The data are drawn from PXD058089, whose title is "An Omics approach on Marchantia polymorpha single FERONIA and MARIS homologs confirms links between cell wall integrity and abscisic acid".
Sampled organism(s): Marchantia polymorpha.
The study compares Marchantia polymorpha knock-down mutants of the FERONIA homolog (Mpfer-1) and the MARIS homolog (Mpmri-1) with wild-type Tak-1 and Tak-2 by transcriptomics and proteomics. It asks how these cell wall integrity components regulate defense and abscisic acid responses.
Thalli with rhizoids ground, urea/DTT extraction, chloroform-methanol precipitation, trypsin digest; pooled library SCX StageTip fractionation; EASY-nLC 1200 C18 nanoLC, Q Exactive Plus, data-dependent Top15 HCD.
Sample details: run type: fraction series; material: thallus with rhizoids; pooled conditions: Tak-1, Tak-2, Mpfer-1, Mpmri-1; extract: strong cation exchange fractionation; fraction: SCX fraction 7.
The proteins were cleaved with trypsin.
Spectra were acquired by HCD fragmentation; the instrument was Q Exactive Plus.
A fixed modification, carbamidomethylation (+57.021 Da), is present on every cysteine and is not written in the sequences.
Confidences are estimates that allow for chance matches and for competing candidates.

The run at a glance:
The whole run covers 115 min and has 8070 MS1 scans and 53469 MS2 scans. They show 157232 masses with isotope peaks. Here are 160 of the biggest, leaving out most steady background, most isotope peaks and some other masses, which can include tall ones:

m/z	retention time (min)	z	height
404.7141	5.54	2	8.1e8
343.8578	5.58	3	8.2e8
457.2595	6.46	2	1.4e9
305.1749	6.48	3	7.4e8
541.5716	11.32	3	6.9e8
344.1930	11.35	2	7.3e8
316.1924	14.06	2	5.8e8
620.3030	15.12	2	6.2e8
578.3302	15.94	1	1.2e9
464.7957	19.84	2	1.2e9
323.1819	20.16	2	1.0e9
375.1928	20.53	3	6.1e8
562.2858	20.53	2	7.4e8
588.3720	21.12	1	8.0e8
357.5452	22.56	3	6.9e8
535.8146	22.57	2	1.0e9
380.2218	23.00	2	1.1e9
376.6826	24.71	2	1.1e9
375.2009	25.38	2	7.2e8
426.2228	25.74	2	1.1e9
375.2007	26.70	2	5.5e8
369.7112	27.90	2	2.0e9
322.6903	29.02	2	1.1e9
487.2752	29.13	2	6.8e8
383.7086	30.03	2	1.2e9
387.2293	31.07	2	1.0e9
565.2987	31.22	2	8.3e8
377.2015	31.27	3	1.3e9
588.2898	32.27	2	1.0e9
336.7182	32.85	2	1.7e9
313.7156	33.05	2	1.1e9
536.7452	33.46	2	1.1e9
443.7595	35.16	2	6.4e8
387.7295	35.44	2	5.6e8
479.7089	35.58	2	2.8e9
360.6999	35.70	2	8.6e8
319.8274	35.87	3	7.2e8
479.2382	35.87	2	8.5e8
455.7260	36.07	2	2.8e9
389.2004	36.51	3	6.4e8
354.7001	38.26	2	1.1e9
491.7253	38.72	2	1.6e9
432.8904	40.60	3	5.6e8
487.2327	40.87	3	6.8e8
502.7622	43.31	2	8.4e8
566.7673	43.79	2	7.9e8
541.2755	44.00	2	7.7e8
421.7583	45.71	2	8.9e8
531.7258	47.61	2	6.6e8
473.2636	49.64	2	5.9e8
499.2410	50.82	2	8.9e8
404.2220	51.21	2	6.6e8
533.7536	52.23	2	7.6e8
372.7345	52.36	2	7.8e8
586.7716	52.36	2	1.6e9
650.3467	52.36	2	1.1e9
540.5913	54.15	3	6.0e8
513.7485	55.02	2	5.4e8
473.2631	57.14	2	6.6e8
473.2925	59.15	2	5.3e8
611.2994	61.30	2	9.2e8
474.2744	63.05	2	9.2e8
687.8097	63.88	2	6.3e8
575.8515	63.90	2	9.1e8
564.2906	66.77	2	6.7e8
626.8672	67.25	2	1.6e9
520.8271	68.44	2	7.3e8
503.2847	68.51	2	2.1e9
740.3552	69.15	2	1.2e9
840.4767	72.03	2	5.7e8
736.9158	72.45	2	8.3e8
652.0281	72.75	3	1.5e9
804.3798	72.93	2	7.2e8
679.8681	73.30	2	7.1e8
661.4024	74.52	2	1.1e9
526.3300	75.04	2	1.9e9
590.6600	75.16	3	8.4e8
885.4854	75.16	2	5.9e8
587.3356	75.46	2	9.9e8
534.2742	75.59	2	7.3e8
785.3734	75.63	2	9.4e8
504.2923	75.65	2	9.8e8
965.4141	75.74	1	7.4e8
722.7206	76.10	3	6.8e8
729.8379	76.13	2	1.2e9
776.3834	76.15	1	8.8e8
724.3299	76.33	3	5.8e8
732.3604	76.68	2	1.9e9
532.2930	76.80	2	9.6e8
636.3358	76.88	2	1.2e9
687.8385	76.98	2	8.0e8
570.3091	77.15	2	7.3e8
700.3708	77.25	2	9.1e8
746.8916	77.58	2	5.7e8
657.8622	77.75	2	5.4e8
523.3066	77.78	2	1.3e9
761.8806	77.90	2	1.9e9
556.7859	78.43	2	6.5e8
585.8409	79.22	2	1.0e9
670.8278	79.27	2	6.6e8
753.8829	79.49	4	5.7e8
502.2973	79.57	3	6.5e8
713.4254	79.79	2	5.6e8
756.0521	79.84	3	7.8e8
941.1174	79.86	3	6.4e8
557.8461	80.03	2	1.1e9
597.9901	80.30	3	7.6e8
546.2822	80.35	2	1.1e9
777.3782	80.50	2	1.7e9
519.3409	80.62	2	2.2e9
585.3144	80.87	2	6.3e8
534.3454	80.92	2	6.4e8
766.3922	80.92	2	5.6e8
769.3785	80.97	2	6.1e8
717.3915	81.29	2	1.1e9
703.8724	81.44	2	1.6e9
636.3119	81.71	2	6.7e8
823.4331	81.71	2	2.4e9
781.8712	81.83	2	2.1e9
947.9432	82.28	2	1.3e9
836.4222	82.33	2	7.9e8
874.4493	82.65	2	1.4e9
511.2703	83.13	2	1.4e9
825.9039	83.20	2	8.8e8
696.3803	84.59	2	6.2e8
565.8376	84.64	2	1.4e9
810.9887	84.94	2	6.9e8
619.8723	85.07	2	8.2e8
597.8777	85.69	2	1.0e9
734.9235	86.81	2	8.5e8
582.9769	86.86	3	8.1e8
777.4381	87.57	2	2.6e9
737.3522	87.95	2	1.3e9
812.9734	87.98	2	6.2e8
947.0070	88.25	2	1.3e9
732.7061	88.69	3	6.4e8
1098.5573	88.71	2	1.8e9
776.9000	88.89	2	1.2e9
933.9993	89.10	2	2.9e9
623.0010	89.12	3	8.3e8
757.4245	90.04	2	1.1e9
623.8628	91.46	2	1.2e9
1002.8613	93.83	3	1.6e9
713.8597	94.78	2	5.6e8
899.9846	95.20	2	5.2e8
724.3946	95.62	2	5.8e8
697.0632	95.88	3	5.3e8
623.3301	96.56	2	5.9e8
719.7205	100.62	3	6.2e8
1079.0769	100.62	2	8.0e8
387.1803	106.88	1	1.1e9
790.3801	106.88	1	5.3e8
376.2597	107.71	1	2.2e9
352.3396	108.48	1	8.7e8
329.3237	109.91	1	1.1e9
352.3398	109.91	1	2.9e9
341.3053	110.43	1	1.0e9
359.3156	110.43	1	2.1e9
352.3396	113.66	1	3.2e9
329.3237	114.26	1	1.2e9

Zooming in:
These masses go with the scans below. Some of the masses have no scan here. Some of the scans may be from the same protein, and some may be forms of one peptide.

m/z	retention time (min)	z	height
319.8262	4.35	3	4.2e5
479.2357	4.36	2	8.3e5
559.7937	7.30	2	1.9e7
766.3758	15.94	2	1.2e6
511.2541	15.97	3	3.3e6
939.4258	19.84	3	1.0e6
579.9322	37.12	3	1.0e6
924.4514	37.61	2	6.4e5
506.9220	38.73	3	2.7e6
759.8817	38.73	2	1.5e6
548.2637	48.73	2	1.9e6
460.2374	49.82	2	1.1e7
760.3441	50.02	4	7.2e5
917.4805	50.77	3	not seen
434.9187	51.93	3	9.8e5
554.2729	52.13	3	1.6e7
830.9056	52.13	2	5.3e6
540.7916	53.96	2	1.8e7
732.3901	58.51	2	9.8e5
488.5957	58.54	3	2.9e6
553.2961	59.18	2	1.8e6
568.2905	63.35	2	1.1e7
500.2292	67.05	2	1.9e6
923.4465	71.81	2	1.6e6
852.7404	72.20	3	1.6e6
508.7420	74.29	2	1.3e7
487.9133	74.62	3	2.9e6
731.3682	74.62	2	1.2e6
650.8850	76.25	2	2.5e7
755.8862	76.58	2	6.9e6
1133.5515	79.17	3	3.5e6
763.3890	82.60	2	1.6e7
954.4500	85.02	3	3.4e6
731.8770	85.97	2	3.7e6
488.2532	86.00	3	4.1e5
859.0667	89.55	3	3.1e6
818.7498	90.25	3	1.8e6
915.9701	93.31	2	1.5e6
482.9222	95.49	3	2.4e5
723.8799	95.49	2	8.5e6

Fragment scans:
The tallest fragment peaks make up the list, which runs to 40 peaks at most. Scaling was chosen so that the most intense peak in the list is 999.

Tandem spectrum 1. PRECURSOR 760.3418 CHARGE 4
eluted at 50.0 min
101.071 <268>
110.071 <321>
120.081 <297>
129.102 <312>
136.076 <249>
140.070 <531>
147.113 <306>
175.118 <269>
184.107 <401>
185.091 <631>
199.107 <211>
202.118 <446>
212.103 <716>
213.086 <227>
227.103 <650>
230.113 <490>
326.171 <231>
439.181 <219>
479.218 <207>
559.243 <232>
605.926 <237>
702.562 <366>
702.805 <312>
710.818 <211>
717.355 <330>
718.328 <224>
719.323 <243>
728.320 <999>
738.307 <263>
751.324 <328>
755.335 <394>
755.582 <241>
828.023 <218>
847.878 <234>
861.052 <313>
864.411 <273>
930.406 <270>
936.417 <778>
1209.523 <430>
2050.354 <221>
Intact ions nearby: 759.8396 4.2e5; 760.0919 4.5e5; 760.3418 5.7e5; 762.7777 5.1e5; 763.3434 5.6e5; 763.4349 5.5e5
Peptide candidates:
- QTPEVADKEGNSSPSHYTDEFGQQQEK as its M+2 isotope - medium, 80%
- QTPEVADKEGN(+0.98)SSPSHYTDEFGQQQEK as its M+1 isotope - very low, 10%
Assigned peaks (first sequence): 147.11 -> y1, 717.36 -> y6, 864.41 -> y7, 1209.52 -> y10, 755.34 -> y12(2+), 828.02 -> y22(3+), 861.05 -> y23(3+), 936.42 -> y25(3+), 702.56 -> y25(4+), 230.11 -> b2, 129.10 -> y1-18, 212.10 -> b2-18, 213.09 -> b2-17, 439.18 -> b4-17, 101.07 -> a1, 202.12 -> a2, 755.58 -> precursor-17(4+), 185.09 -> int(SP), 199.11 -> int(TP), 227.10 -> int(PE), 326.17 -> int(PEV), 110.07 -> imm. H, 120.08 -> imm. F, 136.08 -> imm. Y

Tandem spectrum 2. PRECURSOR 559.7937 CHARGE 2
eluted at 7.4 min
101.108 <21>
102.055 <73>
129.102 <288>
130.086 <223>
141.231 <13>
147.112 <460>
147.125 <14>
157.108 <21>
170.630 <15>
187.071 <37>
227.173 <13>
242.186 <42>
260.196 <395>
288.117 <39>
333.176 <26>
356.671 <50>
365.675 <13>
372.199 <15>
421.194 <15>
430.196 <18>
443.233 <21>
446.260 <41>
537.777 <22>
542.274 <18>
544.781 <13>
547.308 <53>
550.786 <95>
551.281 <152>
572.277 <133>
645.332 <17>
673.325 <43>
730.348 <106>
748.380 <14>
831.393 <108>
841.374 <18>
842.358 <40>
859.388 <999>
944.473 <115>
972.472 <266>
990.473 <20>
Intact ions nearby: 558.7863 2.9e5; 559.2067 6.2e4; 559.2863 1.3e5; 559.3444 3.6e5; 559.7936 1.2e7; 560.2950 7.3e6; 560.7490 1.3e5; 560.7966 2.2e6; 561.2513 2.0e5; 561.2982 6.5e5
Peptide candidates:
- TNNNKTDAIK - medium, 65%
- TNNNKTADIK - very low, 25%
Assigned peaks (first sequence): 147.11 -> y1, 260.20 -> y2, 446.26 -> y4, 547.31 -> y5, 572.28 -> b5, 673.33 -> b6, 859.39 -> b8, 430.20 -> b8(2+), 972.47 -> b9, 129.10 -> y1-18, 130.09 -> y1-17, 242.19 -> y2-18, 841.37 -> b8-18, 842.36 -> b8-17, 421.19 -> b8-18(2+), 645.33 -> a6, 831.39 -> a8, 944.47 -> a9, 550.79 -> precursor-18(2+), 551.28 -> precursor-17(2+), 187.07 -> int(DA), 288.12 -> int(TDA), 101.11 -> imm. K

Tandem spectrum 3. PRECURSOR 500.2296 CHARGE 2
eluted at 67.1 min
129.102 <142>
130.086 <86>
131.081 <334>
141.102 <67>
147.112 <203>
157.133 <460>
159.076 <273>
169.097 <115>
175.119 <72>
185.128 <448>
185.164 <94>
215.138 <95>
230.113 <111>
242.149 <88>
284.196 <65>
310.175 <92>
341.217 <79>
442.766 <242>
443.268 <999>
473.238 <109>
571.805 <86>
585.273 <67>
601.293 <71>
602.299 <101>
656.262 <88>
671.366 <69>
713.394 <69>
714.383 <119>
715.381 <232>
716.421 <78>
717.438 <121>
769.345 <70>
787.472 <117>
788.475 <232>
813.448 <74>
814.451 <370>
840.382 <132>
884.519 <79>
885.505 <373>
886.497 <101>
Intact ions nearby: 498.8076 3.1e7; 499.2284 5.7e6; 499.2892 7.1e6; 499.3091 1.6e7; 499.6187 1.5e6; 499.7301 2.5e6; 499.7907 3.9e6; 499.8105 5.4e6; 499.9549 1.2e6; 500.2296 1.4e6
Peptide candidates:
- SAALMDMMK as its M+2 isotope - very low, 35%
Assigned peaks: 147.11 -> y1, 159.08 -> b2, 230.11 -> b3, 129.10 -> y1-18, 130.09 -> y1-17, 131.08 -> a2

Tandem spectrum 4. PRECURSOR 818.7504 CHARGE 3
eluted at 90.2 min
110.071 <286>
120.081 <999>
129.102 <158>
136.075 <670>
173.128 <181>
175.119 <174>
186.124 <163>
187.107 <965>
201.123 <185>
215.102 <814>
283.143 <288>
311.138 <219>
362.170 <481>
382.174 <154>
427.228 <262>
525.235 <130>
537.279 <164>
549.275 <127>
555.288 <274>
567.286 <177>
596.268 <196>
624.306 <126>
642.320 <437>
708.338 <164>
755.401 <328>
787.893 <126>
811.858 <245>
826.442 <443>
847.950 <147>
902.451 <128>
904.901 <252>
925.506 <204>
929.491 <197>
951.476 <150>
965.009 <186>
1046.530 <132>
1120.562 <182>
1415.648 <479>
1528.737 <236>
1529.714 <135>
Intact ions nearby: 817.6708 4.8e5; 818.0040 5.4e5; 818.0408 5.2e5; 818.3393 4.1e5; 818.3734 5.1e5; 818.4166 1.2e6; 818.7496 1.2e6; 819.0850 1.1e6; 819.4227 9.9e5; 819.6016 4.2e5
Peptide candidates: unassigned

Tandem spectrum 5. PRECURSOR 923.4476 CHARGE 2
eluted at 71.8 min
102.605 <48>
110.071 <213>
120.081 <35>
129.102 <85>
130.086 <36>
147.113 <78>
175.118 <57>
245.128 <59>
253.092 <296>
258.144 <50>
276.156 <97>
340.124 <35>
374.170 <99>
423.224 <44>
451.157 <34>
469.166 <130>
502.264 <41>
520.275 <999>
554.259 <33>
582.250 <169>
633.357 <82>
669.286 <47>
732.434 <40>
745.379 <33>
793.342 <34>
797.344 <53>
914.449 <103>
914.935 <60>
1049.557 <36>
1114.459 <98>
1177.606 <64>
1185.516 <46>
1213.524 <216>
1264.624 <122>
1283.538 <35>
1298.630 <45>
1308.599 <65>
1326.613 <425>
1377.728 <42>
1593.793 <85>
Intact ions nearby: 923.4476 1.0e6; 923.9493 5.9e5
Peptide candidates:
- HDSEISGATSEVIPFEK - high, 99%
Assigned peaks: 147.11 -> y1, 276.16 -> y2, 423.22 -> y3, 520.28 -> y4, 633.36 -> y5, 732.43 -> y6, 1049.56 -> y9, 1177.61 -> y11, 1264.62 -> y12, 1377.73 -> y13, 1593.79 -> y15, 253.09 -> b2, 340.12 -> b3, 469.17 -> b4, 582.25 -> b5, 669.29 -> b6, 797.34 -> b8, 1114.46 -> b11, 1213.52 -> b12, 1326.61 -> b13, 129.10 -> y1-18, 130.09 -> y1-17, 258.14 -> y2-18, 502.26 -> y4-18, 745.38 -> y14-17(2+), 451.16 -> b4-18, 1308.60 -> b13-18, 554.26 -> a5, 914.45 -> precursor-18(2+), 914.94 -> precursor-17(2+), 245.13 -> int(PF), 374.17 -> int(PFE), 110.07 -> imm. H, 120.08 -> imm. F

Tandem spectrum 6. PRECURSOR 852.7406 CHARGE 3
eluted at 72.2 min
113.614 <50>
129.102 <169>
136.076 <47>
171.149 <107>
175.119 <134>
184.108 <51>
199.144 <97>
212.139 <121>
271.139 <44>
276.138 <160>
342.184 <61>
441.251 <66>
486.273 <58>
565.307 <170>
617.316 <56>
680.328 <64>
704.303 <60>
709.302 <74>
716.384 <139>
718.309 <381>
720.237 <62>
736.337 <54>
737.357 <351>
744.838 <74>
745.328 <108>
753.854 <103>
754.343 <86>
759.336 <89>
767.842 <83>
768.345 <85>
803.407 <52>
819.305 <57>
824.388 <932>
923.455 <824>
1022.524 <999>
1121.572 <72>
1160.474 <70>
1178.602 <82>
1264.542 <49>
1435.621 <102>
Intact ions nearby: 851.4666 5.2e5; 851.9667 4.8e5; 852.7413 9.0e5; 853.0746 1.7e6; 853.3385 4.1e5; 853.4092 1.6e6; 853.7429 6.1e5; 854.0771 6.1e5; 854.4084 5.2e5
Peptide candidates:
- M(+15.99)KPIMVSSDSGDNGVVVSGDNYLR - high, 98%
Assigned peaks: 175.12 -> y1, 565.31 -> y4, 680.33 -> y5, 737.36 -> y6, 824.39 -> y7, 923.46 -> y8, 1022.52 -> y9, 1178.60 -> y11, 276.14 -> b2, 486.27 -> b4, 617.32 -> b5, 716.38 -> b6, 803.41 -> b7, 1264.54 -> b12, 1435.62 -> b14, 718.31 -> b14(2+), 767.84 -> b15(2+), 212.14 -> b2-64, 709.30 -> b14-18(2+), 759.34 -> b15-17(2+), 171.15 -> int(VV-28), 199.14 -> int(VV), 271.14 -> int(NGV), 342.18 -> int(PIM), 441.25 -> int(PIMV), 136.08 -> imm. Y, 768.35 -> b15(2+)+i

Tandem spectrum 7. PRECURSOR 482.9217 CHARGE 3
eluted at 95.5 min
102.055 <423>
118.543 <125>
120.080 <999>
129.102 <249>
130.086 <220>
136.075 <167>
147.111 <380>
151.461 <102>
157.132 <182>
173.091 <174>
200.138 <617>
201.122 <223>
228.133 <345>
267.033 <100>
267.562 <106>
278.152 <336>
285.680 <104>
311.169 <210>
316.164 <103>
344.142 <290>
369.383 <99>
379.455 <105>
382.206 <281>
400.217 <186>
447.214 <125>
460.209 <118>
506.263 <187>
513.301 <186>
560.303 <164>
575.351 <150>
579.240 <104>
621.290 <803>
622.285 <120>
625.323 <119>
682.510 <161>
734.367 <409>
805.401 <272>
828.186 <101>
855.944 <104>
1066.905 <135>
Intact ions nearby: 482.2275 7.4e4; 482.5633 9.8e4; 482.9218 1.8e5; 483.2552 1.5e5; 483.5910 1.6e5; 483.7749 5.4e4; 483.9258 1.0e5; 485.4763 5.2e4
Peptide candidates:
- NITALEALDDLMK - high, 99%
Assigned peaks: 147.11 -> y1, 278.15 -> y2, 506.26 -> y4, 621.29 -> y5, 734.37 -> y6, 805.40 -> y7, 228.13 -> b2, 400.22 -> b4, 513.30 -> b5, 129.10 -> y1-18, 130.09 -> y1-17, 311.17 -> b3-18, 382.21 -> b4-18, 625.32 -> b6-17, 200.14 -> a2, 173.09 -> int(TA), 344.14 -> int(LDD), 102.06 -> imm. E

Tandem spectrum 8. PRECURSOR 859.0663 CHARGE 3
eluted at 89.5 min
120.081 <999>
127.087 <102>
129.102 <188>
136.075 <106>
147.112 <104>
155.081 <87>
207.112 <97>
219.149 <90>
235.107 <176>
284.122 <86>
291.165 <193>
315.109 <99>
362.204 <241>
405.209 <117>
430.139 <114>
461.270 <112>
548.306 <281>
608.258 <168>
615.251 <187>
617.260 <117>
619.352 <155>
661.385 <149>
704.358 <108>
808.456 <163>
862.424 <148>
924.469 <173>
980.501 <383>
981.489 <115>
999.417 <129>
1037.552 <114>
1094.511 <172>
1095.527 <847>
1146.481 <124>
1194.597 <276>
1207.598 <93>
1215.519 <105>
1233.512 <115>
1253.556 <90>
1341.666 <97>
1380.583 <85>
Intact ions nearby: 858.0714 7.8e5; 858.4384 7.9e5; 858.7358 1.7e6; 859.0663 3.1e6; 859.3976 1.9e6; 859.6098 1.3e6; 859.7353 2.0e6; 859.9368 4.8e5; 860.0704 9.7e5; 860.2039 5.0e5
Peptide candidates:
- GPCDGKPDATFSFVDGDFLSVASGK as its M+1 isotope - high, 99%
Assigned peaks: 147.11 -> y1, 291.17 -> y3, 362.20 -> y4, 461.27 -> y5, 548.31 -> y6, 661.39 -> y7, 808.46 -> y8, 980.50 -> y10, 1095.53 -> y11, 1194.60 -> y12, 1341.67 -> y13, 155.08 -> b2, 315.11 -> b3, 430.14 -> b4, 615.25 -> b6, 999.42 -> b10, 1146.48 -> b11, 1233.51 -> b12, 617.26 -> b12(2+), 1380.58 -> b13, 129.10 -> y1-18, 608.26 -> b12-18(2+), 127.09 -> a2, 207.11 -> int(FS-28), 235.11 -> int(FS), 284.12 -> int(PDA), 120.08 -> imm. F

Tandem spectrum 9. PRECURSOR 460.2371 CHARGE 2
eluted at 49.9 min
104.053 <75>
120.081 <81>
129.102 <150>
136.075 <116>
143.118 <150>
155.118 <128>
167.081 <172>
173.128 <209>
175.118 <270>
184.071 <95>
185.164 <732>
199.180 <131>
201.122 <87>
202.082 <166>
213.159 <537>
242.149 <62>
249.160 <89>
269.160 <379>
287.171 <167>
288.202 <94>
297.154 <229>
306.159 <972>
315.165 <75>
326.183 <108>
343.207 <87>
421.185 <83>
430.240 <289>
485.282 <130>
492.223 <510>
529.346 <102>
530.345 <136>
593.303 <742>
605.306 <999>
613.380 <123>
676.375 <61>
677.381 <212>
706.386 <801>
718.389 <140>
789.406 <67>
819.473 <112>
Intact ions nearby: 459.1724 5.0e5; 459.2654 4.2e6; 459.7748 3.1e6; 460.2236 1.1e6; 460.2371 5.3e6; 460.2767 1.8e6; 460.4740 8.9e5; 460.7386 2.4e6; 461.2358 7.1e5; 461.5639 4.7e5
Peptide candidates:
- GGSIIADMR - high, 99%
Assigned peaks: 175.12 -> y1, 306.16 -> y2, 421.19 -> y3, 492.22 -> y4, 605.31 -> y5, 718.39 -> y6, 202.08 -> b3, 315.17 -> b4, 184.07 -> b3-18, 297.15 -> b4-18, 287.17 -> a4, 104.05 -> imm. M

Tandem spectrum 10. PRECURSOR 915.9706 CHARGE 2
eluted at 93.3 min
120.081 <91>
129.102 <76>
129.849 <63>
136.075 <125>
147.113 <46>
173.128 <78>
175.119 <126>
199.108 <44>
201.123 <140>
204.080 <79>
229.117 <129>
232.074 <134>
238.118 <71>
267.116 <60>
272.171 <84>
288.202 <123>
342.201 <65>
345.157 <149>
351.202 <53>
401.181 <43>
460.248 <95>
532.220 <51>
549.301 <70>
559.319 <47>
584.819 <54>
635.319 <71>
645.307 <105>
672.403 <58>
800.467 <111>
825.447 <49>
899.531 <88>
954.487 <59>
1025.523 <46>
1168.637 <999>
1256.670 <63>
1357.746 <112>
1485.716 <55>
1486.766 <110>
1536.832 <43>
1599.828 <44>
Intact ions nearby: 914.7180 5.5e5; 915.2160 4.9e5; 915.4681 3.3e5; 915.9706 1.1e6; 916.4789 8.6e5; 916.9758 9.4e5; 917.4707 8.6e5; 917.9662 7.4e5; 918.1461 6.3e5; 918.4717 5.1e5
Peptide candidates:
- CALETDELVQIVGDIR - high, 99%
Assigned peaks: 175.12 -> y1, 288.20 -> y2, 460.25 -> y4, 559.32 -> y5, 672.40 -> y6, 800.47 -> y7, 899.53 -> y8, 1256.67 -> y11, 1357.75 -> y12, 1486.77 -> y13, 232.07 -> b2, 345.16 -> b3, 204.08 -> a2, 342.20 -> int(ELV)

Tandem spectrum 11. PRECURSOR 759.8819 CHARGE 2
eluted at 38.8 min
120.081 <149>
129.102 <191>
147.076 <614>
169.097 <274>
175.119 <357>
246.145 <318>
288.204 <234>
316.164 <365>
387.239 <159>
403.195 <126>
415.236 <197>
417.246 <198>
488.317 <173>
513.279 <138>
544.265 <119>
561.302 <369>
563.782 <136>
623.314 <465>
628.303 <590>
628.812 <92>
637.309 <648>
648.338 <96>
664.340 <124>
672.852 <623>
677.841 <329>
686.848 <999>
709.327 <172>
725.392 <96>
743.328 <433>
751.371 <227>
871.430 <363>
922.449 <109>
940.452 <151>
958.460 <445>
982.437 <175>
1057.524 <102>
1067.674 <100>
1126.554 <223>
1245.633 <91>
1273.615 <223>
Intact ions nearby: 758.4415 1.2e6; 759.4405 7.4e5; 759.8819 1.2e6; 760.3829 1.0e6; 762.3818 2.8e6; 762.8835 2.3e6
Peptide candidates:
- RQEVDDKSPAFVQ - high, 99%
Assigned peaks: 147.08 -> y1, 246.15 -> y2, 561.30 -> y5, 648.34 -> y6, 513.28 -> b4, 628.30 -> b5, 743.33 -> b6, 871.43 -> b7, 958.46 -> b8, 1126.55 -> b10, 563.78 -> b10(2+), 1273.62 -> b11, 637.31 -> b11(2+), 686.85 -> b12(2+), 940.45 -> b8-18, 677.84 -> b12-18(2+), 751.37 -> precursor-17(2+), 169.10 -> int(PA), 316.16 -> int(PAF), 403.20 -> int(SPAF), 415.24 -> int(PAFV), 120.08 -> imm. F

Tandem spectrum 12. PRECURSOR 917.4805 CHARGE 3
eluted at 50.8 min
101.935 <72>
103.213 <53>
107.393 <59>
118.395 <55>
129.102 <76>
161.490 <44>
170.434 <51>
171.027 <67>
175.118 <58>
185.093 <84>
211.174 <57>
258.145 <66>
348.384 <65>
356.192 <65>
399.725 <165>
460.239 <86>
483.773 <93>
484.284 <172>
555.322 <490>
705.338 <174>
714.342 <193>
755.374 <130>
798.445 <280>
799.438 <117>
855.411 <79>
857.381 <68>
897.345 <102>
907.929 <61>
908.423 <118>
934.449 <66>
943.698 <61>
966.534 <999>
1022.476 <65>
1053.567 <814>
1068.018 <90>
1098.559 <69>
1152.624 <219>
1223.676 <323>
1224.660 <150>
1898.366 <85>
Peptide candidates: none found

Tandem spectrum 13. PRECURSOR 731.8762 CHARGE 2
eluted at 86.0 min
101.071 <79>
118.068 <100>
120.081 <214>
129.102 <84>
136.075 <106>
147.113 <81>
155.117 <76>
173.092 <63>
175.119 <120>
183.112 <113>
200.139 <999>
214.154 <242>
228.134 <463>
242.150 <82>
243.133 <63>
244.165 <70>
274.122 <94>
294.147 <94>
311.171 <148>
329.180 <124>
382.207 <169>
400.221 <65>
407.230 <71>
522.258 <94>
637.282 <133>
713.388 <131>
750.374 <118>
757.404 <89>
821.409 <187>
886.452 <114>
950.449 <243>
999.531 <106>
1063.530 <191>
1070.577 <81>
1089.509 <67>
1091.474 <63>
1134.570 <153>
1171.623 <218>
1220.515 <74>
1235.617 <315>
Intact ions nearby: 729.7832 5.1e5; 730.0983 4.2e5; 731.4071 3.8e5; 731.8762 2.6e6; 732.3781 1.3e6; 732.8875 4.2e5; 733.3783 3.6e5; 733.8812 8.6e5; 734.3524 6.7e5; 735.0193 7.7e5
Compared with scan 7, this peptide measures about 15.99 Da heavier. Shared peaks include scan 7's b2, b4 and y1. Shifted by that mass: scan 7's y2 to 294.15, y4 to 522.26, y5 to 637.28, y6 to 750.37, y7 to 821.41.
Peptide candidates:
- NITALEALDDLM(+15.99)K - high, 99%
Assigned peaks: 147.11 -> y1, 294.15 -> y2, 407.23 -> y3, 522.26 -> y4, 637.28 -> y5, 750.37 -> y6, 821.41 -> y7, 950.45 -> y8, 1063.53 -> y9, 1134.57 -> y10, 1235.62 -> y11, 228.13 -> b2, 329.18 -> b3, 400.22 -> b4, 713.39 -> b7, 129.10 -> y1-18, 757.40 -> y7-64, 886.45 -> y8-64, 999.53 -> y9-64, 1070.58 -> y10-64, 1171.62 -> y11-64, 311.17 -> b3-18, 382.21 -> b4-18, 200.14 -> a2, 173.09 -> int(TA), 243.13 -> int(LE)

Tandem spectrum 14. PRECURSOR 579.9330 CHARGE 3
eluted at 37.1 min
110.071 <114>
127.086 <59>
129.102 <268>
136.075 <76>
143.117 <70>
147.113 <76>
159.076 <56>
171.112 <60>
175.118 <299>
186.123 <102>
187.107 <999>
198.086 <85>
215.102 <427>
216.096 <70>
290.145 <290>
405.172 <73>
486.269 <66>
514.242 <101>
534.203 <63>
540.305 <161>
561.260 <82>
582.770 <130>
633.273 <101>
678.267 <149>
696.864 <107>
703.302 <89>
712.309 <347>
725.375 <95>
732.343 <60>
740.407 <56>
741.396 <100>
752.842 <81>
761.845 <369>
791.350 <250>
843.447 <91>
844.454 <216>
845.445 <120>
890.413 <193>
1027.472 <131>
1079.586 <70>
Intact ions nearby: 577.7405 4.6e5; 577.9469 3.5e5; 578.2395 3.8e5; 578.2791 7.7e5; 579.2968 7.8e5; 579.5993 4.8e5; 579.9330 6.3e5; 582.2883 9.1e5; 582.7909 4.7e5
Peptide candidates:
- DVVGSDHHVLSADDDR as its M+1 isotope - high, 99%
Assigned peaks: 175.12 -> y1, 290.15 -> y2, 405.17 -> y3, 678.27 -> y6, 791.35 -> y7, 890.41 -> y8, 1027.47 -> y9, 514.24 -> y9(2+), 582.77 -> y10(2+), 712.31 -> y13(2+), 761.85 -> y14(2+), 215.10 -> b2, 703.30 -> y13-18(2+), 752.84 -> y14-18(2+), 187.11 -> a2, 159.08 -> int(SA), 110.07 -> imm. H

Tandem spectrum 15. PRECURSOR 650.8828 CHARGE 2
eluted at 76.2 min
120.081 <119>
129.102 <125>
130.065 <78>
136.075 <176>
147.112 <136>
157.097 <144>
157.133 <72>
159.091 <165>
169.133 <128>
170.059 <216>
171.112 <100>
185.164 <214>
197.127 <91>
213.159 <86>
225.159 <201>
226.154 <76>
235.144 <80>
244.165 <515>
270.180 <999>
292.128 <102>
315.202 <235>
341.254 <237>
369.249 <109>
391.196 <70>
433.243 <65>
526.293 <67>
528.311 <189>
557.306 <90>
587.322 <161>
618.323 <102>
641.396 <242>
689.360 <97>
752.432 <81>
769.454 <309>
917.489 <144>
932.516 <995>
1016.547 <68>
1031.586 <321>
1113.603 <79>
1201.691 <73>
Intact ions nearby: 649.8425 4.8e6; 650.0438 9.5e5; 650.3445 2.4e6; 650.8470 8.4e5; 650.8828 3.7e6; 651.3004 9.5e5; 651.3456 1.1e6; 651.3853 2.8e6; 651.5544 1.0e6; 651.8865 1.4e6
Peptide candidates:
- VGLVYQINVAPK - high, 99%
Assigned peaks: 147.11 -> y1, 244.17 -> y2, 315.20 -> y3, 528.31 -> y5, 641.40 -> y6, 769.45 -> y7, 932.52 -> y8, 1031.59 -> y9, 1201.69 -> y11, 157.10 -> b2, 270.18 -> b3, 369.25 -> b4, 226.15 -> y2-18, 752.43 -> y7-17, 129.10 -> a2, 341.25 -> a4, 171.11 -> int(GL), 185.16 -> int(LV-28), 213.16 -> int(LV), 292.13 -> int(YQ), 391.20 -> int(VYQ), 433.24 -> int(GLVY), 136.08 -> imm. Y

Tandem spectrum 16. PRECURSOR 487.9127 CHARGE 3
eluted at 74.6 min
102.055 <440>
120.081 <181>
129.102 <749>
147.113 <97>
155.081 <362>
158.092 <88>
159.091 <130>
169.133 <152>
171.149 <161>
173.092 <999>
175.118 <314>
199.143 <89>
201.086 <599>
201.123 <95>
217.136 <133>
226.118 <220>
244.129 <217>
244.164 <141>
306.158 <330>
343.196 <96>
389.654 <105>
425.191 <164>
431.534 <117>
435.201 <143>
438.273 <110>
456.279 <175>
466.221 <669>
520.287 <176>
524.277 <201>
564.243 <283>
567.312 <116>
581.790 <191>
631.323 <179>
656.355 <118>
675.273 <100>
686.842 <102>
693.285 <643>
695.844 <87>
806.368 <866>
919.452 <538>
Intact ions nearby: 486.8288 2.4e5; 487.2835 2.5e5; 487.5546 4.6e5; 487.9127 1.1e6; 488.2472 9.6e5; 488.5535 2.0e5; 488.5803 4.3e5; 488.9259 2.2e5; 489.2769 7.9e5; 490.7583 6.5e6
Peptide candidates:
- AEVDKLIEEEMR - high, 99%
Assigned peaks: 175.12 -> y1, 306.16 -> y2, 435.20 -> y3, 564.24 -> y4, 693.29 -> y5, 806.37 -> y6, 919.45 -> y7, 524.28 -> y8(2+), 581.79 -> y9(2+), 631.32 -> y10(2+), 695.84 -> y11(2+), 201.09 -> b2, 656.36 -> b6, 158.09 -> y1-17, 675.27 -> y5-18, 686.84 -> y11-18(2+), 173.09 -> a2, 244.13 -> int(DK), 343.20 -> int(VDK), 456.28 -> int(VDKL), 102.06 -> imm. E

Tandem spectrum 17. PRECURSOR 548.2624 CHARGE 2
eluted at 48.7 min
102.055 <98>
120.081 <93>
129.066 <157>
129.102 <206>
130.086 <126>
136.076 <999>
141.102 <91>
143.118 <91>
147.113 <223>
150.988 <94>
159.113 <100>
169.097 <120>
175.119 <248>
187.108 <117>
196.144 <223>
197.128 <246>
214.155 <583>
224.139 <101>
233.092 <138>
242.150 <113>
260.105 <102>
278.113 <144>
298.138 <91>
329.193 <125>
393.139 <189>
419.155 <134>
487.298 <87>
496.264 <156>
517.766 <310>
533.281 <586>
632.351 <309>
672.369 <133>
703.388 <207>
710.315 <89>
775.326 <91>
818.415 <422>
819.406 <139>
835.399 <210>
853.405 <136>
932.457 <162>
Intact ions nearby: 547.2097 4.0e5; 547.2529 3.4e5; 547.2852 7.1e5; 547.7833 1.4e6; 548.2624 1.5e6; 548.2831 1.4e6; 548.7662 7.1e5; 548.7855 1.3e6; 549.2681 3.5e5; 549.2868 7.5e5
Peptide candidates:
- YNDAVGFGPR - high, 99%
Assigned peaks: 175.12 -> y1, 329.19 -> y3, 533.28 -> y5, 632.35 -> y6, 703.39 -> y7, 818.42 -> y8, 932.46 -> y9, 278.11 -> b2, 393.14 -> b3, 260.11 -> b2-18, 120.08 -> imm. F, 136.08 -> imm. Y

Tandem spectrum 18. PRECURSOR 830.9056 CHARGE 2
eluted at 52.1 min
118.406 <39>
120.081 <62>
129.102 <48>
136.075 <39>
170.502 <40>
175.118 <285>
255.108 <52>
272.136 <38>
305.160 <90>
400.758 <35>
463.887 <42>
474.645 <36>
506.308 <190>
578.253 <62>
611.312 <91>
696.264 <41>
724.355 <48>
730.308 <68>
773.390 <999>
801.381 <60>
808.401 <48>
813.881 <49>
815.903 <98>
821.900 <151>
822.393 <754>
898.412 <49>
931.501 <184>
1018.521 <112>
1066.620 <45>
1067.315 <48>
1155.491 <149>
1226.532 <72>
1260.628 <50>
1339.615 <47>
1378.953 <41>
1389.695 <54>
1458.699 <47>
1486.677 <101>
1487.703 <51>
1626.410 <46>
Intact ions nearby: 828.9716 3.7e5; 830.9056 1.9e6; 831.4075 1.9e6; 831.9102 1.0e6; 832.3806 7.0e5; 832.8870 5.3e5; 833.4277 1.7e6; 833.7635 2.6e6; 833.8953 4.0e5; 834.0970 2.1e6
Peptide candidates:
- DRENQSPAQEALFR - high, 99%
Assigned peaks: 175.12 -> y1, 506.31 -> y4, 931.50 -> y8, 1018.52 -> y9, 1260.63 -> y11, 773.39 -> y13(2+), 272.14 -> b2, 730.31 -> b6, 898.41 -> b8, 1155.49 -> b10, 578.25 -> b10(2+), 1226.53 -> b11, 1339.62 -> b12, 1486.68 -> b13, 305.16 -> y2-17, 255.11 -> b2-17, 1458.70 -> a13, 821.90 -> precursor-18(2+), 822.39 -> precursor-17(2+), 120.08 -> imm. F

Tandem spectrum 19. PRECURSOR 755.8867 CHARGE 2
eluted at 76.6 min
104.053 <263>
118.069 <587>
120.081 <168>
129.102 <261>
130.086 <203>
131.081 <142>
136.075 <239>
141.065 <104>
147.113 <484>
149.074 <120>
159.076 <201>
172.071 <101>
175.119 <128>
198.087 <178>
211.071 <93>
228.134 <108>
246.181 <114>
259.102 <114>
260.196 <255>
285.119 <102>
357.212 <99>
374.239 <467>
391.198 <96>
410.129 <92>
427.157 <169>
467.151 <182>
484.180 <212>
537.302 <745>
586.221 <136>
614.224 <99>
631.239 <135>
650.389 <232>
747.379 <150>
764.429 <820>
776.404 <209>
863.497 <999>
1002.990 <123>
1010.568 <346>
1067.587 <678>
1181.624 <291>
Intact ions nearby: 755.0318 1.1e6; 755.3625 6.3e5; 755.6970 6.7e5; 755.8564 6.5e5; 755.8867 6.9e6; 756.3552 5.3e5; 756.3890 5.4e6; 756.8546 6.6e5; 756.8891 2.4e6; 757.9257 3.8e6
Peptide candidates:
- ASGNNGFVNIYNLK - high, 99%
Assigned peaks: 147.11 -> y1, 260.20 -> y2, 374.24 -> y3, 537.30 -> y4, 650.39 -> y5, 764.43 -> y6, 863.50 -> y7, 1010.57 -> y8, 1067.59 -> y9, 1181.62 -> y10, 159.08 -> b2, 129.10 -> y1-18, 130.09 -> y1-17, 357.21 -> y3-17, 141.07 -> b2-18, 198.09 -> b3-18, 427.16 -> b5-17, 484.18 -> b6-17, 131.08 -> a2, 747.38 -> precursor-17(2+), 172.07 -> int(GN), 228.13 -> int(NI), 259.10 -> int(SGN), 391.20 -> int(NIY), 120.08 -> imm. F, 136.08 -> imm. Y

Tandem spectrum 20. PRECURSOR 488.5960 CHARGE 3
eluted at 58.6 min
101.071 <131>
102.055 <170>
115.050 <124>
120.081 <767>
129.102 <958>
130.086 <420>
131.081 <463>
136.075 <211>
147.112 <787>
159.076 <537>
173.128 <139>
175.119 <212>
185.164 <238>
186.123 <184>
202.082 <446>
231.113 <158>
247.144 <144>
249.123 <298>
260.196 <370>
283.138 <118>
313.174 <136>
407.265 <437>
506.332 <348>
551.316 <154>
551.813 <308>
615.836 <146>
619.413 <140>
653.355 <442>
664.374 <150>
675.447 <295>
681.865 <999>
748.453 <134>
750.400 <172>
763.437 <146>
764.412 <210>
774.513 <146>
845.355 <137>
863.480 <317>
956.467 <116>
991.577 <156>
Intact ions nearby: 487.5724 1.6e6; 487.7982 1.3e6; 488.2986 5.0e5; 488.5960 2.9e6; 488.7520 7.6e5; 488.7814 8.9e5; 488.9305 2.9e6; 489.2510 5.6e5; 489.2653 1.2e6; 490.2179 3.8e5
Peptide candidates:
- TGGEQKDEIVFLK - high, 99%
Assigned peaks: 147.11 -> y1, 260.20 -> y2, 407.27 -> y3, 506.33 -> y4, 619.41 -> y5, 748.45 -> y6, 863.48 -> y7, 991.58 -> y8, 653.36 -> y11(2+), 681.87 -> y12(2+), 159.08 -> b2, 845.36 -> b8, 129.10 -> y1-18, 130.09 -> y1-17, 551.32 -> y9-18(2+), 551.81 -> y9-17(2+), 615.84 -> y10-18(2+), 131.08 -> a2, 115.05 -> int(GG), 247.14 -> int(VF), 101.07 -> imm. Q, 102.06 -> imm. E, 120.08 -> imm. F

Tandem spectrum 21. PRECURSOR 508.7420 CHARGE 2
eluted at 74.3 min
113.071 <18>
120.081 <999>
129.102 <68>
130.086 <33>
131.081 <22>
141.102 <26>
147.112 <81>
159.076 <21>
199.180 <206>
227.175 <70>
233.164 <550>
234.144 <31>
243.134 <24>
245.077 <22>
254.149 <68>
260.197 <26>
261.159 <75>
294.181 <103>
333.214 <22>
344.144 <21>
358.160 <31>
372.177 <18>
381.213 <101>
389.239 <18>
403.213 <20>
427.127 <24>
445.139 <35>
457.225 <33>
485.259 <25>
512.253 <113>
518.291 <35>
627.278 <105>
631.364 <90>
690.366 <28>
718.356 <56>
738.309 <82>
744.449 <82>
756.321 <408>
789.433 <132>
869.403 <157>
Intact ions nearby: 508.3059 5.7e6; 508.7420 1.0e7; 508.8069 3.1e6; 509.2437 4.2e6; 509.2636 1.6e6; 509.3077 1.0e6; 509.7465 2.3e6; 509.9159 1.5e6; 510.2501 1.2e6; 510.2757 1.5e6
Peptide candidates:
- FLEDMSFK - high, 99%
Assigned peaks: 147.11 -> y1, 294.18 -> y2, 381.21 -> y3, 512.25 -> y4, 627.28 -> y5, 756.32 -> y6, 869.40 -> y7, 261.16 -> b2, 129.10 -> y1-18, 130.09 -> y1-17, 738.31 -> y6-18, 233.16 -> a2, 243.13 -> int(LE), 245.08 -> int(ED), 358.16 -> int(LED), 120.08 -> imm. F

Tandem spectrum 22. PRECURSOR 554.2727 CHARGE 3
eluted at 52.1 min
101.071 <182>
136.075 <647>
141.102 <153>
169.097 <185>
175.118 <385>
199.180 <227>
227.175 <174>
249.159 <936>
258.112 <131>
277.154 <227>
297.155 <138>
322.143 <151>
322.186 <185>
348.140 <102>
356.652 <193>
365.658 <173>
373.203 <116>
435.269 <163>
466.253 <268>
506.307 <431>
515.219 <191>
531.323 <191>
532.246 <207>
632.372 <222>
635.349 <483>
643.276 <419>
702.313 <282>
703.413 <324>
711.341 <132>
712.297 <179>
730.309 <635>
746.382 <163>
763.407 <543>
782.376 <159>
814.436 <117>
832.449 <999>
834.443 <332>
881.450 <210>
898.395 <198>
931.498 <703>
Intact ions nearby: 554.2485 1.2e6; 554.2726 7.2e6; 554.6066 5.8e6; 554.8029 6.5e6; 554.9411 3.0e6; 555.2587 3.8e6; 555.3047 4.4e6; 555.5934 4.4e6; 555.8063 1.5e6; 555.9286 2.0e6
Same neutral mass as scan 18, in a different charge state and at about the same time. Recurring here: scan 18's b6, b8, y1, y4 and y8.
Peptide candidates:
- DRENQSPAQEALFR - high, 99%
Assigned peaks: 175.12 -> y1, 322.19 -> y2, 435.27 -> y3, 506.31 -> y4, 635.35 -> y5, 763.41 -> y6, 834.44 -> y7, 931.50 -> y8, 466.25 -> y8(2+), 515.22 -> b4, 258.11 -> b4(2+), 643.28 -> b5, 322.14 -> b5(2+), 730.31 -> b6, 365.66 -> b6(2+), 898.40 -> b8, 746.38 -> y6-17, 373.20 -> y6-18(2+), 712.30 -> b6-18, 356.65 -> b6-18(2+), 702.31 -> a6, 141.10 -> int(PA-28), 169.10 -> int(PA), 297.16 -> int(PAQ), 101.07 -> imm. Q

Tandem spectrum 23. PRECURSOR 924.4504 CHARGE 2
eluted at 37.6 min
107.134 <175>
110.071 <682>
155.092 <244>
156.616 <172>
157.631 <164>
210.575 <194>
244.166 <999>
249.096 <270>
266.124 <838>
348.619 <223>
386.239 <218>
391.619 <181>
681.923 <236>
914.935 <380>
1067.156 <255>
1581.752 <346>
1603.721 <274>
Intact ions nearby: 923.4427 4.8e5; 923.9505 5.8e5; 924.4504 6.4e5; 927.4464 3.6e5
Peptide candidates:
- DLEEEGLKLCWETPK as its M+1 isotope - very low, 35%
Assigned peaks: 244.17 -> y2, 1603.72 -> b13, 914.94 -> precursor-18(2+)

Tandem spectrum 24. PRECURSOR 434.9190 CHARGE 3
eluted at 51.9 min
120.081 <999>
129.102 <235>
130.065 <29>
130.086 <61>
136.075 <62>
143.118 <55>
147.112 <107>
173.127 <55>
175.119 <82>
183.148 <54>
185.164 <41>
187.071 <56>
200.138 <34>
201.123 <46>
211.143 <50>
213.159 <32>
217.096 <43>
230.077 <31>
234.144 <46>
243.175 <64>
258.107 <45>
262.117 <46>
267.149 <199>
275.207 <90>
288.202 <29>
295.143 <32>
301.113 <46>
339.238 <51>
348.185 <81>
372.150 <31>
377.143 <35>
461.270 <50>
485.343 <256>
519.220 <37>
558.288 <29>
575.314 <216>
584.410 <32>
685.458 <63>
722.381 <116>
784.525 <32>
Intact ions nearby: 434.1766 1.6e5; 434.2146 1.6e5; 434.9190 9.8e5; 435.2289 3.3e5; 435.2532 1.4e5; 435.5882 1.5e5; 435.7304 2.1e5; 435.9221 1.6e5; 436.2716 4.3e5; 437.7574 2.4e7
Peptide candidates:
- FNDAAVTVPIKK - high, 99%
Assigned peaks: 147.11 -> y1, 275.21 -> y2, 485.34 -> y4, 243.18 -> y4(2+), 584.41 -> y5, 685.46 -> y6, 784.53 -> y7, 262.12 -> b2, 377.14 -> b3, 519.22 -> b5, 129.10 -> y1-18, 130.09 -> y1-17, 173.13 -> int(VT-28), 183.15 -> int(PI-28), 187.07 -> int(DA), 201.12 -> int(VT), 211.14 -> int(PI), 230.08 -> int(ND), 258.11 -> int(DAA), 301.11 -> int(NDA), 339.24 -> int(PIK), 372.15 -> int(NDAA), 120.08 -> imm. F

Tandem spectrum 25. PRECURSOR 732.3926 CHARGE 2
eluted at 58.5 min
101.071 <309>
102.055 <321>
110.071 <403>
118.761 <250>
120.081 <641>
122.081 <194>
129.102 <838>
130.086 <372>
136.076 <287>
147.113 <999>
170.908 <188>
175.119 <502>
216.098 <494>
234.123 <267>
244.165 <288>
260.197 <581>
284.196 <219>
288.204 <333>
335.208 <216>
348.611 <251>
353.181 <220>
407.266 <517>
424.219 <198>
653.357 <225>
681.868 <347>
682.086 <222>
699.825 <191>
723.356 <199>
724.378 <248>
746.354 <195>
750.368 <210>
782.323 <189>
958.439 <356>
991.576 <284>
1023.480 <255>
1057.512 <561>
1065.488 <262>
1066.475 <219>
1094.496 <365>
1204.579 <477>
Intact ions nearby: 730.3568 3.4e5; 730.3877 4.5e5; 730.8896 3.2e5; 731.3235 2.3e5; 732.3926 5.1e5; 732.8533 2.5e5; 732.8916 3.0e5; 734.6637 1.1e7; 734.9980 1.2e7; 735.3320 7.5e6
Same neutral mass as scan 20, in a different charge state and at about the same time. The peaks in common include that scan's y1, y2, y3, y8, y11(2+) and y12(2+).
Peptide candidates:
- TGGEQKDEIVFLK - high, 99%
Assigned peaks: 147.11 -> y1, 260.20 -> y2, 407.27 -> y3, 991.58 -> y8, 653.36 -> y11(2+), 681.87 -> y12(2+), 216.10 -> b3, 958.44 -> b9, 1057.51 -> b10, 1204.58 -> b11, 129.10 -> y1-18, 130.09 -> y1-17, 101.07 -> imm. Q, 102.06 -> imm. E, 120.08 -> imm. F

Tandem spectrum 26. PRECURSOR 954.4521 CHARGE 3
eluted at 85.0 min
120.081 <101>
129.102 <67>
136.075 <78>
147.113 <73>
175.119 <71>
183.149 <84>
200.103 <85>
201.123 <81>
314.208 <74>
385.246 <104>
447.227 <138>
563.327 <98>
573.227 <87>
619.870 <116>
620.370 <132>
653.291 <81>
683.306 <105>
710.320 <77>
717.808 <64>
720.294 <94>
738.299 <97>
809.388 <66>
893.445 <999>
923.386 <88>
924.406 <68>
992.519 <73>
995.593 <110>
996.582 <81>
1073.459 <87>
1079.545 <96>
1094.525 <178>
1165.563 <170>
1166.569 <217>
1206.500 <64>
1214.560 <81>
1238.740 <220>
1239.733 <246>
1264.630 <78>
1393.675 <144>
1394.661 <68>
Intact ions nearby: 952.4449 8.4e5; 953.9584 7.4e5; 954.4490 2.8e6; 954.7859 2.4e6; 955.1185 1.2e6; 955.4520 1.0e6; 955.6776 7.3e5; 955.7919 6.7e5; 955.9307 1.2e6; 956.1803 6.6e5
Peptide candidates:
- SGSGSSGAFPSSMSGLGLQSSVPLSSGYGGR - low, 60%
Assigned peaks: 175.12 -> y1, 683.31 -> y7, 893.45 -> y9, 447.23 -> y9(2+), 992.52 -> y10, 1079.55 -> y11, 1166.57 -> y12, 738.30 -> b9, 573.23 -> b8-18, 720.29 -> b9-18, 201.12 -> int(LS), 120.08 -> imm. F, 136.08 -> imm. Y

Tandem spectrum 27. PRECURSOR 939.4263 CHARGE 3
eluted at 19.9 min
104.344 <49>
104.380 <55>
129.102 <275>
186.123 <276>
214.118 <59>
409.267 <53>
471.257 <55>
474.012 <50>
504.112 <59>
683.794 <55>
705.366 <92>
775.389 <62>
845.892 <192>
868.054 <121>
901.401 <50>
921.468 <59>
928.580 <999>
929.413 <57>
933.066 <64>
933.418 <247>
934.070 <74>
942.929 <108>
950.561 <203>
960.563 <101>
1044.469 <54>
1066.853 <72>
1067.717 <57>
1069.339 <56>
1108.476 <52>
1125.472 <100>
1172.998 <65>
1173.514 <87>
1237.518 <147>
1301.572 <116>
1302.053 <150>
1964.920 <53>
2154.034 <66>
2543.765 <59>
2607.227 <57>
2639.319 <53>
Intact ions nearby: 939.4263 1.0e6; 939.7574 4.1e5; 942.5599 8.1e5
Peptide candidates:
- NVKEEESDGHPSQSGDKTDSAGVEANK as its M+1 isotope - fairly high, 90%
Assigned peaks: 775.39 -> y8, 845.89 -> y17(2+), 942.93 -> y19(2+), 1108.48 -> y22(2+), 1173.00 -> y23(2+), 1237.52 -> y24(2+), 1301.57 -> y25(2+), 868.05 -> y25(3+), 214.12 -> b2, 471.26 -> b4, 1125.47 -> b10, 129.10 -> y1-18, 186.12 -> a2, 933.07 -> precursor-18(3+), 933.42 -> precursor-17(3+)

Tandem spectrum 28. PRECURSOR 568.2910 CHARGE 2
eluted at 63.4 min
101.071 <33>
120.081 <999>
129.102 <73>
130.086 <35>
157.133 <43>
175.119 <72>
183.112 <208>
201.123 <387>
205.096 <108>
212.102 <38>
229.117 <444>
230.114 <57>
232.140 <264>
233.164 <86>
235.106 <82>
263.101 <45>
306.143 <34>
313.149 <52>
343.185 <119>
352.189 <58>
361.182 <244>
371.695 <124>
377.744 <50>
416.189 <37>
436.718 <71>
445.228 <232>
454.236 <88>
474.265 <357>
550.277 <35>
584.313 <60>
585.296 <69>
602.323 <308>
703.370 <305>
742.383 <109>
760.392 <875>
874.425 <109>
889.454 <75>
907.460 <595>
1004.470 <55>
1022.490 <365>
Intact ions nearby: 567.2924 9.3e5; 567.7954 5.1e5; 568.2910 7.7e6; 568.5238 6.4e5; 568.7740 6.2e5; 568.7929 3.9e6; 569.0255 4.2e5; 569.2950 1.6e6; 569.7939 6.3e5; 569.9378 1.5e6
Peptide candidates:
- LDFGTQIEGR - high, 99%
Assigned peaks: 175.12 -> y1, 232.14 -> y2, 361.18 -> y3, 474.27 -> y4, 602.32 -> y5, 703.37 -> y6, 352.19 -> y6(2+), 760.39 -> y7, 907.46 -> y8, 454.24 -> y8(2+), 1022.49 -> y9, 229.12 -> b2, 584.31 -> y5-18, 585.30 -> y5-17, 343.19 -> y6-18(2+), 742.38 -> y7-18, 371.70 -> y7-18(2+), 889.45 -> y8-18, 445.23 -> y8-18(2+), 1004.47 -> y9-18, 201.12 -> a2, 205.10 -> int(FG), 212.10 -> int(TQ-18), 230.11 -> int(TQ), 235.11 -> int(DF-28), 263.10 -> int(DF), 306.14 -> int(FGT), 101.07 -> imm. Q, 120.08 -> imm. F

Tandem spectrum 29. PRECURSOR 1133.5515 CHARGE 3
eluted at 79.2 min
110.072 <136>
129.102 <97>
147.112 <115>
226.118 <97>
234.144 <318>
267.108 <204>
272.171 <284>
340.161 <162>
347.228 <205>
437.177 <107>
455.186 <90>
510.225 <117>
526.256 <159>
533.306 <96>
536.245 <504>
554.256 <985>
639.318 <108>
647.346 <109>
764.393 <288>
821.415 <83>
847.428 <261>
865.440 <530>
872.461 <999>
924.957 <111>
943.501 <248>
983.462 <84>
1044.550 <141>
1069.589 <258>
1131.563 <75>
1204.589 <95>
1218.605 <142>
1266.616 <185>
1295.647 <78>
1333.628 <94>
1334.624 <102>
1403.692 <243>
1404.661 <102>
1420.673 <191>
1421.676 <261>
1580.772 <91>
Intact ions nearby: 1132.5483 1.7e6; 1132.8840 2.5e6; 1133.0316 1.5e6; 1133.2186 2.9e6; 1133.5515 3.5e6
Peptide candidates:
- HESTVPITPQNSTVENLQSDSSTAPQNWISK as its M+3 isotope - medium, 80%
- HESTVPITPQNSTVEN(+0.98)LQSDSSTAPQNWISK as its M+2 isotope - very low, 15%
Assigned peaks (first sequence): 147.11 -> y1, 234.14 -> y2, 347.23 -> y3, 533.31 -> y4, 647.35 -> y5, 872.46 -> y7, 943.50 -> y8, 1044.55 -> y9, 1131.56 -> y10, 1218.61 -> y11, 1333.63 -> y12, 1420.67 -> y13, 1421.68 -> y26(2+), 267.11 -> b2, 455.19 -> b4, 554.26 -> b5, 764.39 -> b7, 865.44 -> b8, 1204.59 -> b11, 129.10 -> y1-18, 437.18 -> b4-18, 536.25 -> b5-18, 847.43 -> b8-18, 226.12 -> int(PQ), 340.16 -> int(PQN), 110.07 -> imm. H, 1334.62 -> y12+i

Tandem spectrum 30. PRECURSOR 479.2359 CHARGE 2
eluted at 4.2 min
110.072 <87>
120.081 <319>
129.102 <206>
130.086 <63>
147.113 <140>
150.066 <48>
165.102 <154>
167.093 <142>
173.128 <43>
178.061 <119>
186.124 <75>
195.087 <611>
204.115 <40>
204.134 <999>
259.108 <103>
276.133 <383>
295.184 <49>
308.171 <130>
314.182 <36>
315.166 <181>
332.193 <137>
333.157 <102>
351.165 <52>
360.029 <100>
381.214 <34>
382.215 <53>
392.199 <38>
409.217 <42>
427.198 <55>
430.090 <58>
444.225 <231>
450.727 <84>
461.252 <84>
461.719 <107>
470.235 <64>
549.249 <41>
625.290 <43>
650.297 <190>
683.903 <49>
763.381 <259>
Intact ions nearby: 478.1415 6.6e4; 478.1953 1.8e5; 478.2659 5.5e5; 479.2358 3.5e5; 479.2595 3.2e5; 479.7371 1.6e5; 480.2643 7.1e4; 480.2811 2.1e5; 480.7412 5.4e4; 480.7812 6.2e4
Peptide candidates:
- GHLTTDEGK - high, 99%
Assigned peaks: 147.11 -> y1, 204.13 -> y2, 549.25 -> y5, 650.30 -> y6, 763.38 -> y7, 450.73 -> y8(2+), 195.09 -> b2, 308.17 -> b3, 409.22 -> b4, 625.29 -> b6, 129.10 -> y1-18, 130.09 -> y1-17, 186.12 -> y2-18, 315.17 -> y3-18, 167.09 -> a2, 110.07 -> imm. H

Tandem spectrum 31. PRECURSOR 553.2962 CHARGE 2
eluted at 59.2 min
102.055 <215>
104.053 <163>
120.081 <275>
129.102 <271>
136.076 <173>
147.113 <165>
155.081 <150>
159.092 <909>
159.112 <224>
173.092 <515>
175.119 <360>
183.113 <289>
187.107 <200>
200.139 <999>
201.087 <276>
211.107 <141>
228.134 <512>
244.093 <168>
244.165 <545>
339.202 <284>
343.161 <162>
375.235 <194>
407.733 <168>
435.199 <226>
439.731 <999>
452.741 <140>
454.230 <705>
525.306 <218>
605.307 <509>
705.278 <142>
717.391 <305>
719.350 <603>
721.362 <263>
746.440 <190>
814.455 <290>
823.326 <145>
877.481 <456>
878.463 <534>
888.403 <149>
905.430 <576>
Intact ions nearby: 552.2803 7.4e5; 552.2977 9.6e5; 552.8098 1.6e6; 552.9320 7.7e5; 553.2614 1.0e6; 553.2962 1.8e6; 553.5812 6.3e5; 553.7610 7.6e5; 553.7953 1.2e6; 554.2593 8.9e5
Peptide candidates:
- LNPQM(+15.99)AFIR - fairly high, 85%
Assigned peaks: 175.12 -> y1, 878.46 -> y7, 439.73 -> y7(2+), 228.13 -> b2, 814.46 -> y7-64, 407.73 -> y7-64(2+), 211.11 -> b2-17, 200.14 -> a2, 104.05 -> imm. M, 120.08 -> imm. F
Probable second peptide in the scan: AEWNGIMER (2+, m/z 553.26): 201.09 -> b2, 435.20 -> y3, 605.31 -> y5, 719.35 -> y6, 905.43 -> y7

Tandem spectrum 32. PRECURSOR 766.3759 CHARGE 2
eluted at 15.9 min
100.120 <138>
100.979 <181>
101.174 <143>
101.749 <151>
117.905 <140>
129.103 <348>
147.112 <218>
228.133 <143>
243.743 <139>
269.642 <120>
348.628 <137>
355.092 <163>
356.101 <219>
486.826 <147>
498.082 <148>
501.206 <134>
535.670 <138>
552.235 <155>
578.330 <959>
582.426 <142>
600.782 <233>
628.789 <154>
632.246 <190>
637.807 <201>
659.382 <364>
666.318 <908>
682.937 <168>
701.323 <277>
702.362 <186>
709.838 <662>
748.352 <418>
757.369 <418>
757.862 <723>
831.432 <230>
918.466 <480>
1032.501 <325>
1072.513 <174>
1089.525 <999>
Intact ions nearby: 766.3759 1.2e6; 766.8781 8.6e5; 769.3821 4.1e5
Peptide candidates:
- LSGGQGNSGDENLRK - high, 99%
Assigned peaks: 147.11 -> y1, 659.38 -> y5, 831.43 -> y7, 918.47 -> y8, 1032.50 -> y9, 1089.53 -> y10, 637.81 -> y12(2+), 666.32 -> y13(2+), 709.84 -> y14(2+), 701.32 -> b8, 129.10 -> y1-18, 1072.51 -> y10-17, 600.78 -> y11-17(2+), 757.37 -> precursor-18(2+), 757.86 -> precursor-17(2+), 228.13 -> int(NL)

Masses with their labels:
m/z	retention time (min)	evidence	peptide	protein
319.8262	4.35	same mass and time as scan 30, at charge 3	GHLTTDEGK	SCP2 domain-containing protein (A0A176VXZ7)
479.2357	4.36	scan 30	GHLTTDEGK	SCP2 domain-containing protein (A0A176VXZ7)
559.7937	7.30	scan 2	TNNNKTDAIK (uncertain)	Transcription elongation factor SPT5 (A0AAF6BF56), if the peptide is right
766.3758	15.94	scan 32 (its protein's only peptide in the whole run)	LSGGQGNSGDENLRK	t-SNARE coiled-coil homology domain-containing protein (A0A176W9Q5) (rests on one peptide)
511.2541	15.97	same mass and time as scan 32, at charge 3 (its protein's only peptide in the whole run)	LSGGQGNSGDENLRK	t-SNARE coiled-coil homology domain-containing protein (A0A176W9Q5) (rests on one peptide)
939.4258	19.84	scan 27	NVKEEESDGHPSQSGDKTDSAGVEANK as its M+1 isotope	Zinc finger PHD-type domain-containing protein (A0A176VIH2)
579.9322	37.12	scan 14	DVVGSDHHVLSADDDR as its M+1 isotope	Zinc finger PHD-type domain-containing protein (A0A176VIH2)
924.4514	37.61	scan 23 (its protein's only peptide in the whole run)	DLEEEGLKLCWETPK as its M+1 isotope (only a guess)	Sperm-associated antigen 17 (A0A176VSZ1), if the peptide is right (rests on one peptide)
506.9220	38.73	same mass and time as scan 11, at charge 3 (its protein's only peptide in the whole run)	RQEVDDKSPAFVQ	Uncharacterized protein (A0A176VPU2) (rests on one peptide)
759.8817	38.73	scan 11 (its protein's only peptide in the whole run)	RQEVDDKSPAFVQ	Uncharacterized protein (A0A176VPU2) (rests on one peptide)
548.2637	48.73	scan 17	YNDAVGFGPR	Zinc finger PHD-type domain-containing protein (A0A176VIH2)
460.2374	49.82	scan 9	GGSIIADMR	K Homology domain-containing protein (A0A176VDJ8)
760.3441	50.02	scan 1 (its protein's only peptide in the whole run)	QTPEVADKEGNSSPSHYTDEFGQQQEK as its M+2 isotope (uncertain)	Uncharacterized protein (A0A176VPU2) (rests on one peptide)
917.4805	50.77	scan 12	not assigned	-
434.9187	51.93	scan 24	FNDAAVTVPIKK	Zinc finger PHD-type domain-containing protein (A0A176VIH2)
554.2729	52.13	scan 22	DRENQSPAQEALFR	K Homology domain-containing protein (A0A176VDJ8)
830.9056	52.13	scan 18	DRENQSPAQEALFR	K Homology domain-containing protein (A0A176VDJ8)
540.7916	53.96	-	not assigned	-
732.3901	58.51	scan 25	TGGEQKDEIVFLK	Zinc finger PHD-type domain-containing protein (A0A176VIH2)
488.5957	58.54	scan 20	TGGEQKDEIVFLK	Zinc finger PHD-type domain-containing protein (A0A176VIH2)
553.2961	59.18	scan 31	LNPQM(+15.99)AFIR	SCP2 domain-containing protein (A0A176VXZ7)
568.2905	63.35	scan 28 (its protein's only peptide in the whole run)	LDFGTQIEGR	Methionine aminopeptidase 2 (A0A176VMW3) (rests on one peptide)
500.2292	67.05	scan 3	SAALMDMMK as its M+2 isotope (only a guess)	SCP2 domain-containing protein (A0A176VXZ7), if the peptide is right
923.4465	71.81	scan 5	HDSEISGATSEVIPFEK	Zinc finger PHD-type domain-containing protein (A0A176VIH2)
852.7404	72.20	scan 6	M(+15.99)KPIMVSSDSGDNGVVVSGDNYLR	Terpene synthase (A0AAF6B2N7)
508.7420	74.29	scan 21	FLEDMSFK	Terpene synthase (A0AAF6B2N7)
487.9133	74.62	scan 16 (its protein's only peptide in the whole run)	AEVDKLIEEEMR	Pre-mRNA-splicing factor SPF27 (A0A176WSW6) (rests on one peptide)
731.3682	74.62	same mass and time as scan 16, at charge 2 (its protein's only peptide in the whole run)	AEVDKLIEEEMR	Pre-mRNA-splicing factor SPF27 (A0A176WSW6) (rests on one peptide)
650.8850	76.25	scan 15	VGLVYQINVAPK	SCP2 domain-containing protein (A0A176VXZ7)
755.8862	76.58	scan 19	ASGNNGFVNIYNLK	a variant or close relative of Transcription elongation factor SPT5 (A0AAF6BF56)
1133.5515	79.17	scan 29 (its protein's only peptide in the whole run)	HESTVPITPQNSTVENLQSDSSTAPQNWISK as its M+3 isotope (uncertain)	Uncharacterized protein (A0A176VPU2) (rests on one peptide)
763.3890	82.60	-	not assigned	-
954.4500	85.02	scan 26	SGSGSSGAFPSSMSGLGLQSSVPLSSGYGGR (uncertain)	K Homology domain-containing protein (A0A176VDJ8), if the peptide is right
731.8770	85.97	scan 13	NITALEALDDLM(+15.99)K	Terpene synthase (A0AAF6B2N7)
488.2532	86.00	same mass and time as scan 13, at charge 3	NITALEALDDLM(+15.99)K	Terpene synthase (A0AAF6B2N7)
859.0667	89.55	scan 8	GPCDGKPDATFSFVDGDFLSVASGK as its M+1 isotope	SCP2 domain-containing protein (A0A176VXZ7)
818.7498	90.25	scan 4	not assigned	-
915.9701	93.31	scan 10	CALETDELVQIVGDIR	K Homology domain-containing protein (A0A176VDJ8)
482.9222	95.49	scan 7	NITALEALDDLMK	Terpene synthase (A0AAF6B2N7)
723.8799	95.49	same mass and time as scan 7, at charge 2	NITALEALDDLMK	Terpene synthase (A0AAF6B2N7)

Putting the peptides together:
- Scans 1, 11 and 29: 3 peptides of Uncharacterized protein (AXG93_1504s1210, A0A176VPU2). These scans cover residues 462-488, 588-618 and 664-676 of its 676 residues.
- Scans 5, 14, 17, 20, 24, 25 and 27: 6 peptides of Zinc finger PHD-type domain-containing protein (AXG93_154s2150, A0A176VIH2). These scans cover residues 483-509, 519-530, 637-653, 1047-1075 and 1545-1554 of its 2021 residues.
- Scans 6, 7, 13 and 21: 3 peptides of Terpene synthase (Mp_3g19720, A0AAF6B2N7). These scans cover residues 1-24, 33-40 and 299-311 of its 370 residues.
- Scans 8, 15, 30 and 31: 4 peptides of SCP2 domain-containing protein (AXG93_4368s1440, A0A176VXZ7). These scans cover residues 25-33, 39-50 and 71-104 of its 130 residues. Scan 3 may belong here too.
- Scans 9, 10, 18 and 22: 3 peptides of K Homology domain-containing protein (AXG93_3810s1160, A0A176VDJ8). These scans cover residues 159-172, 467-475 and 493-508 of its 762 residues. Scan 26 may belong here too.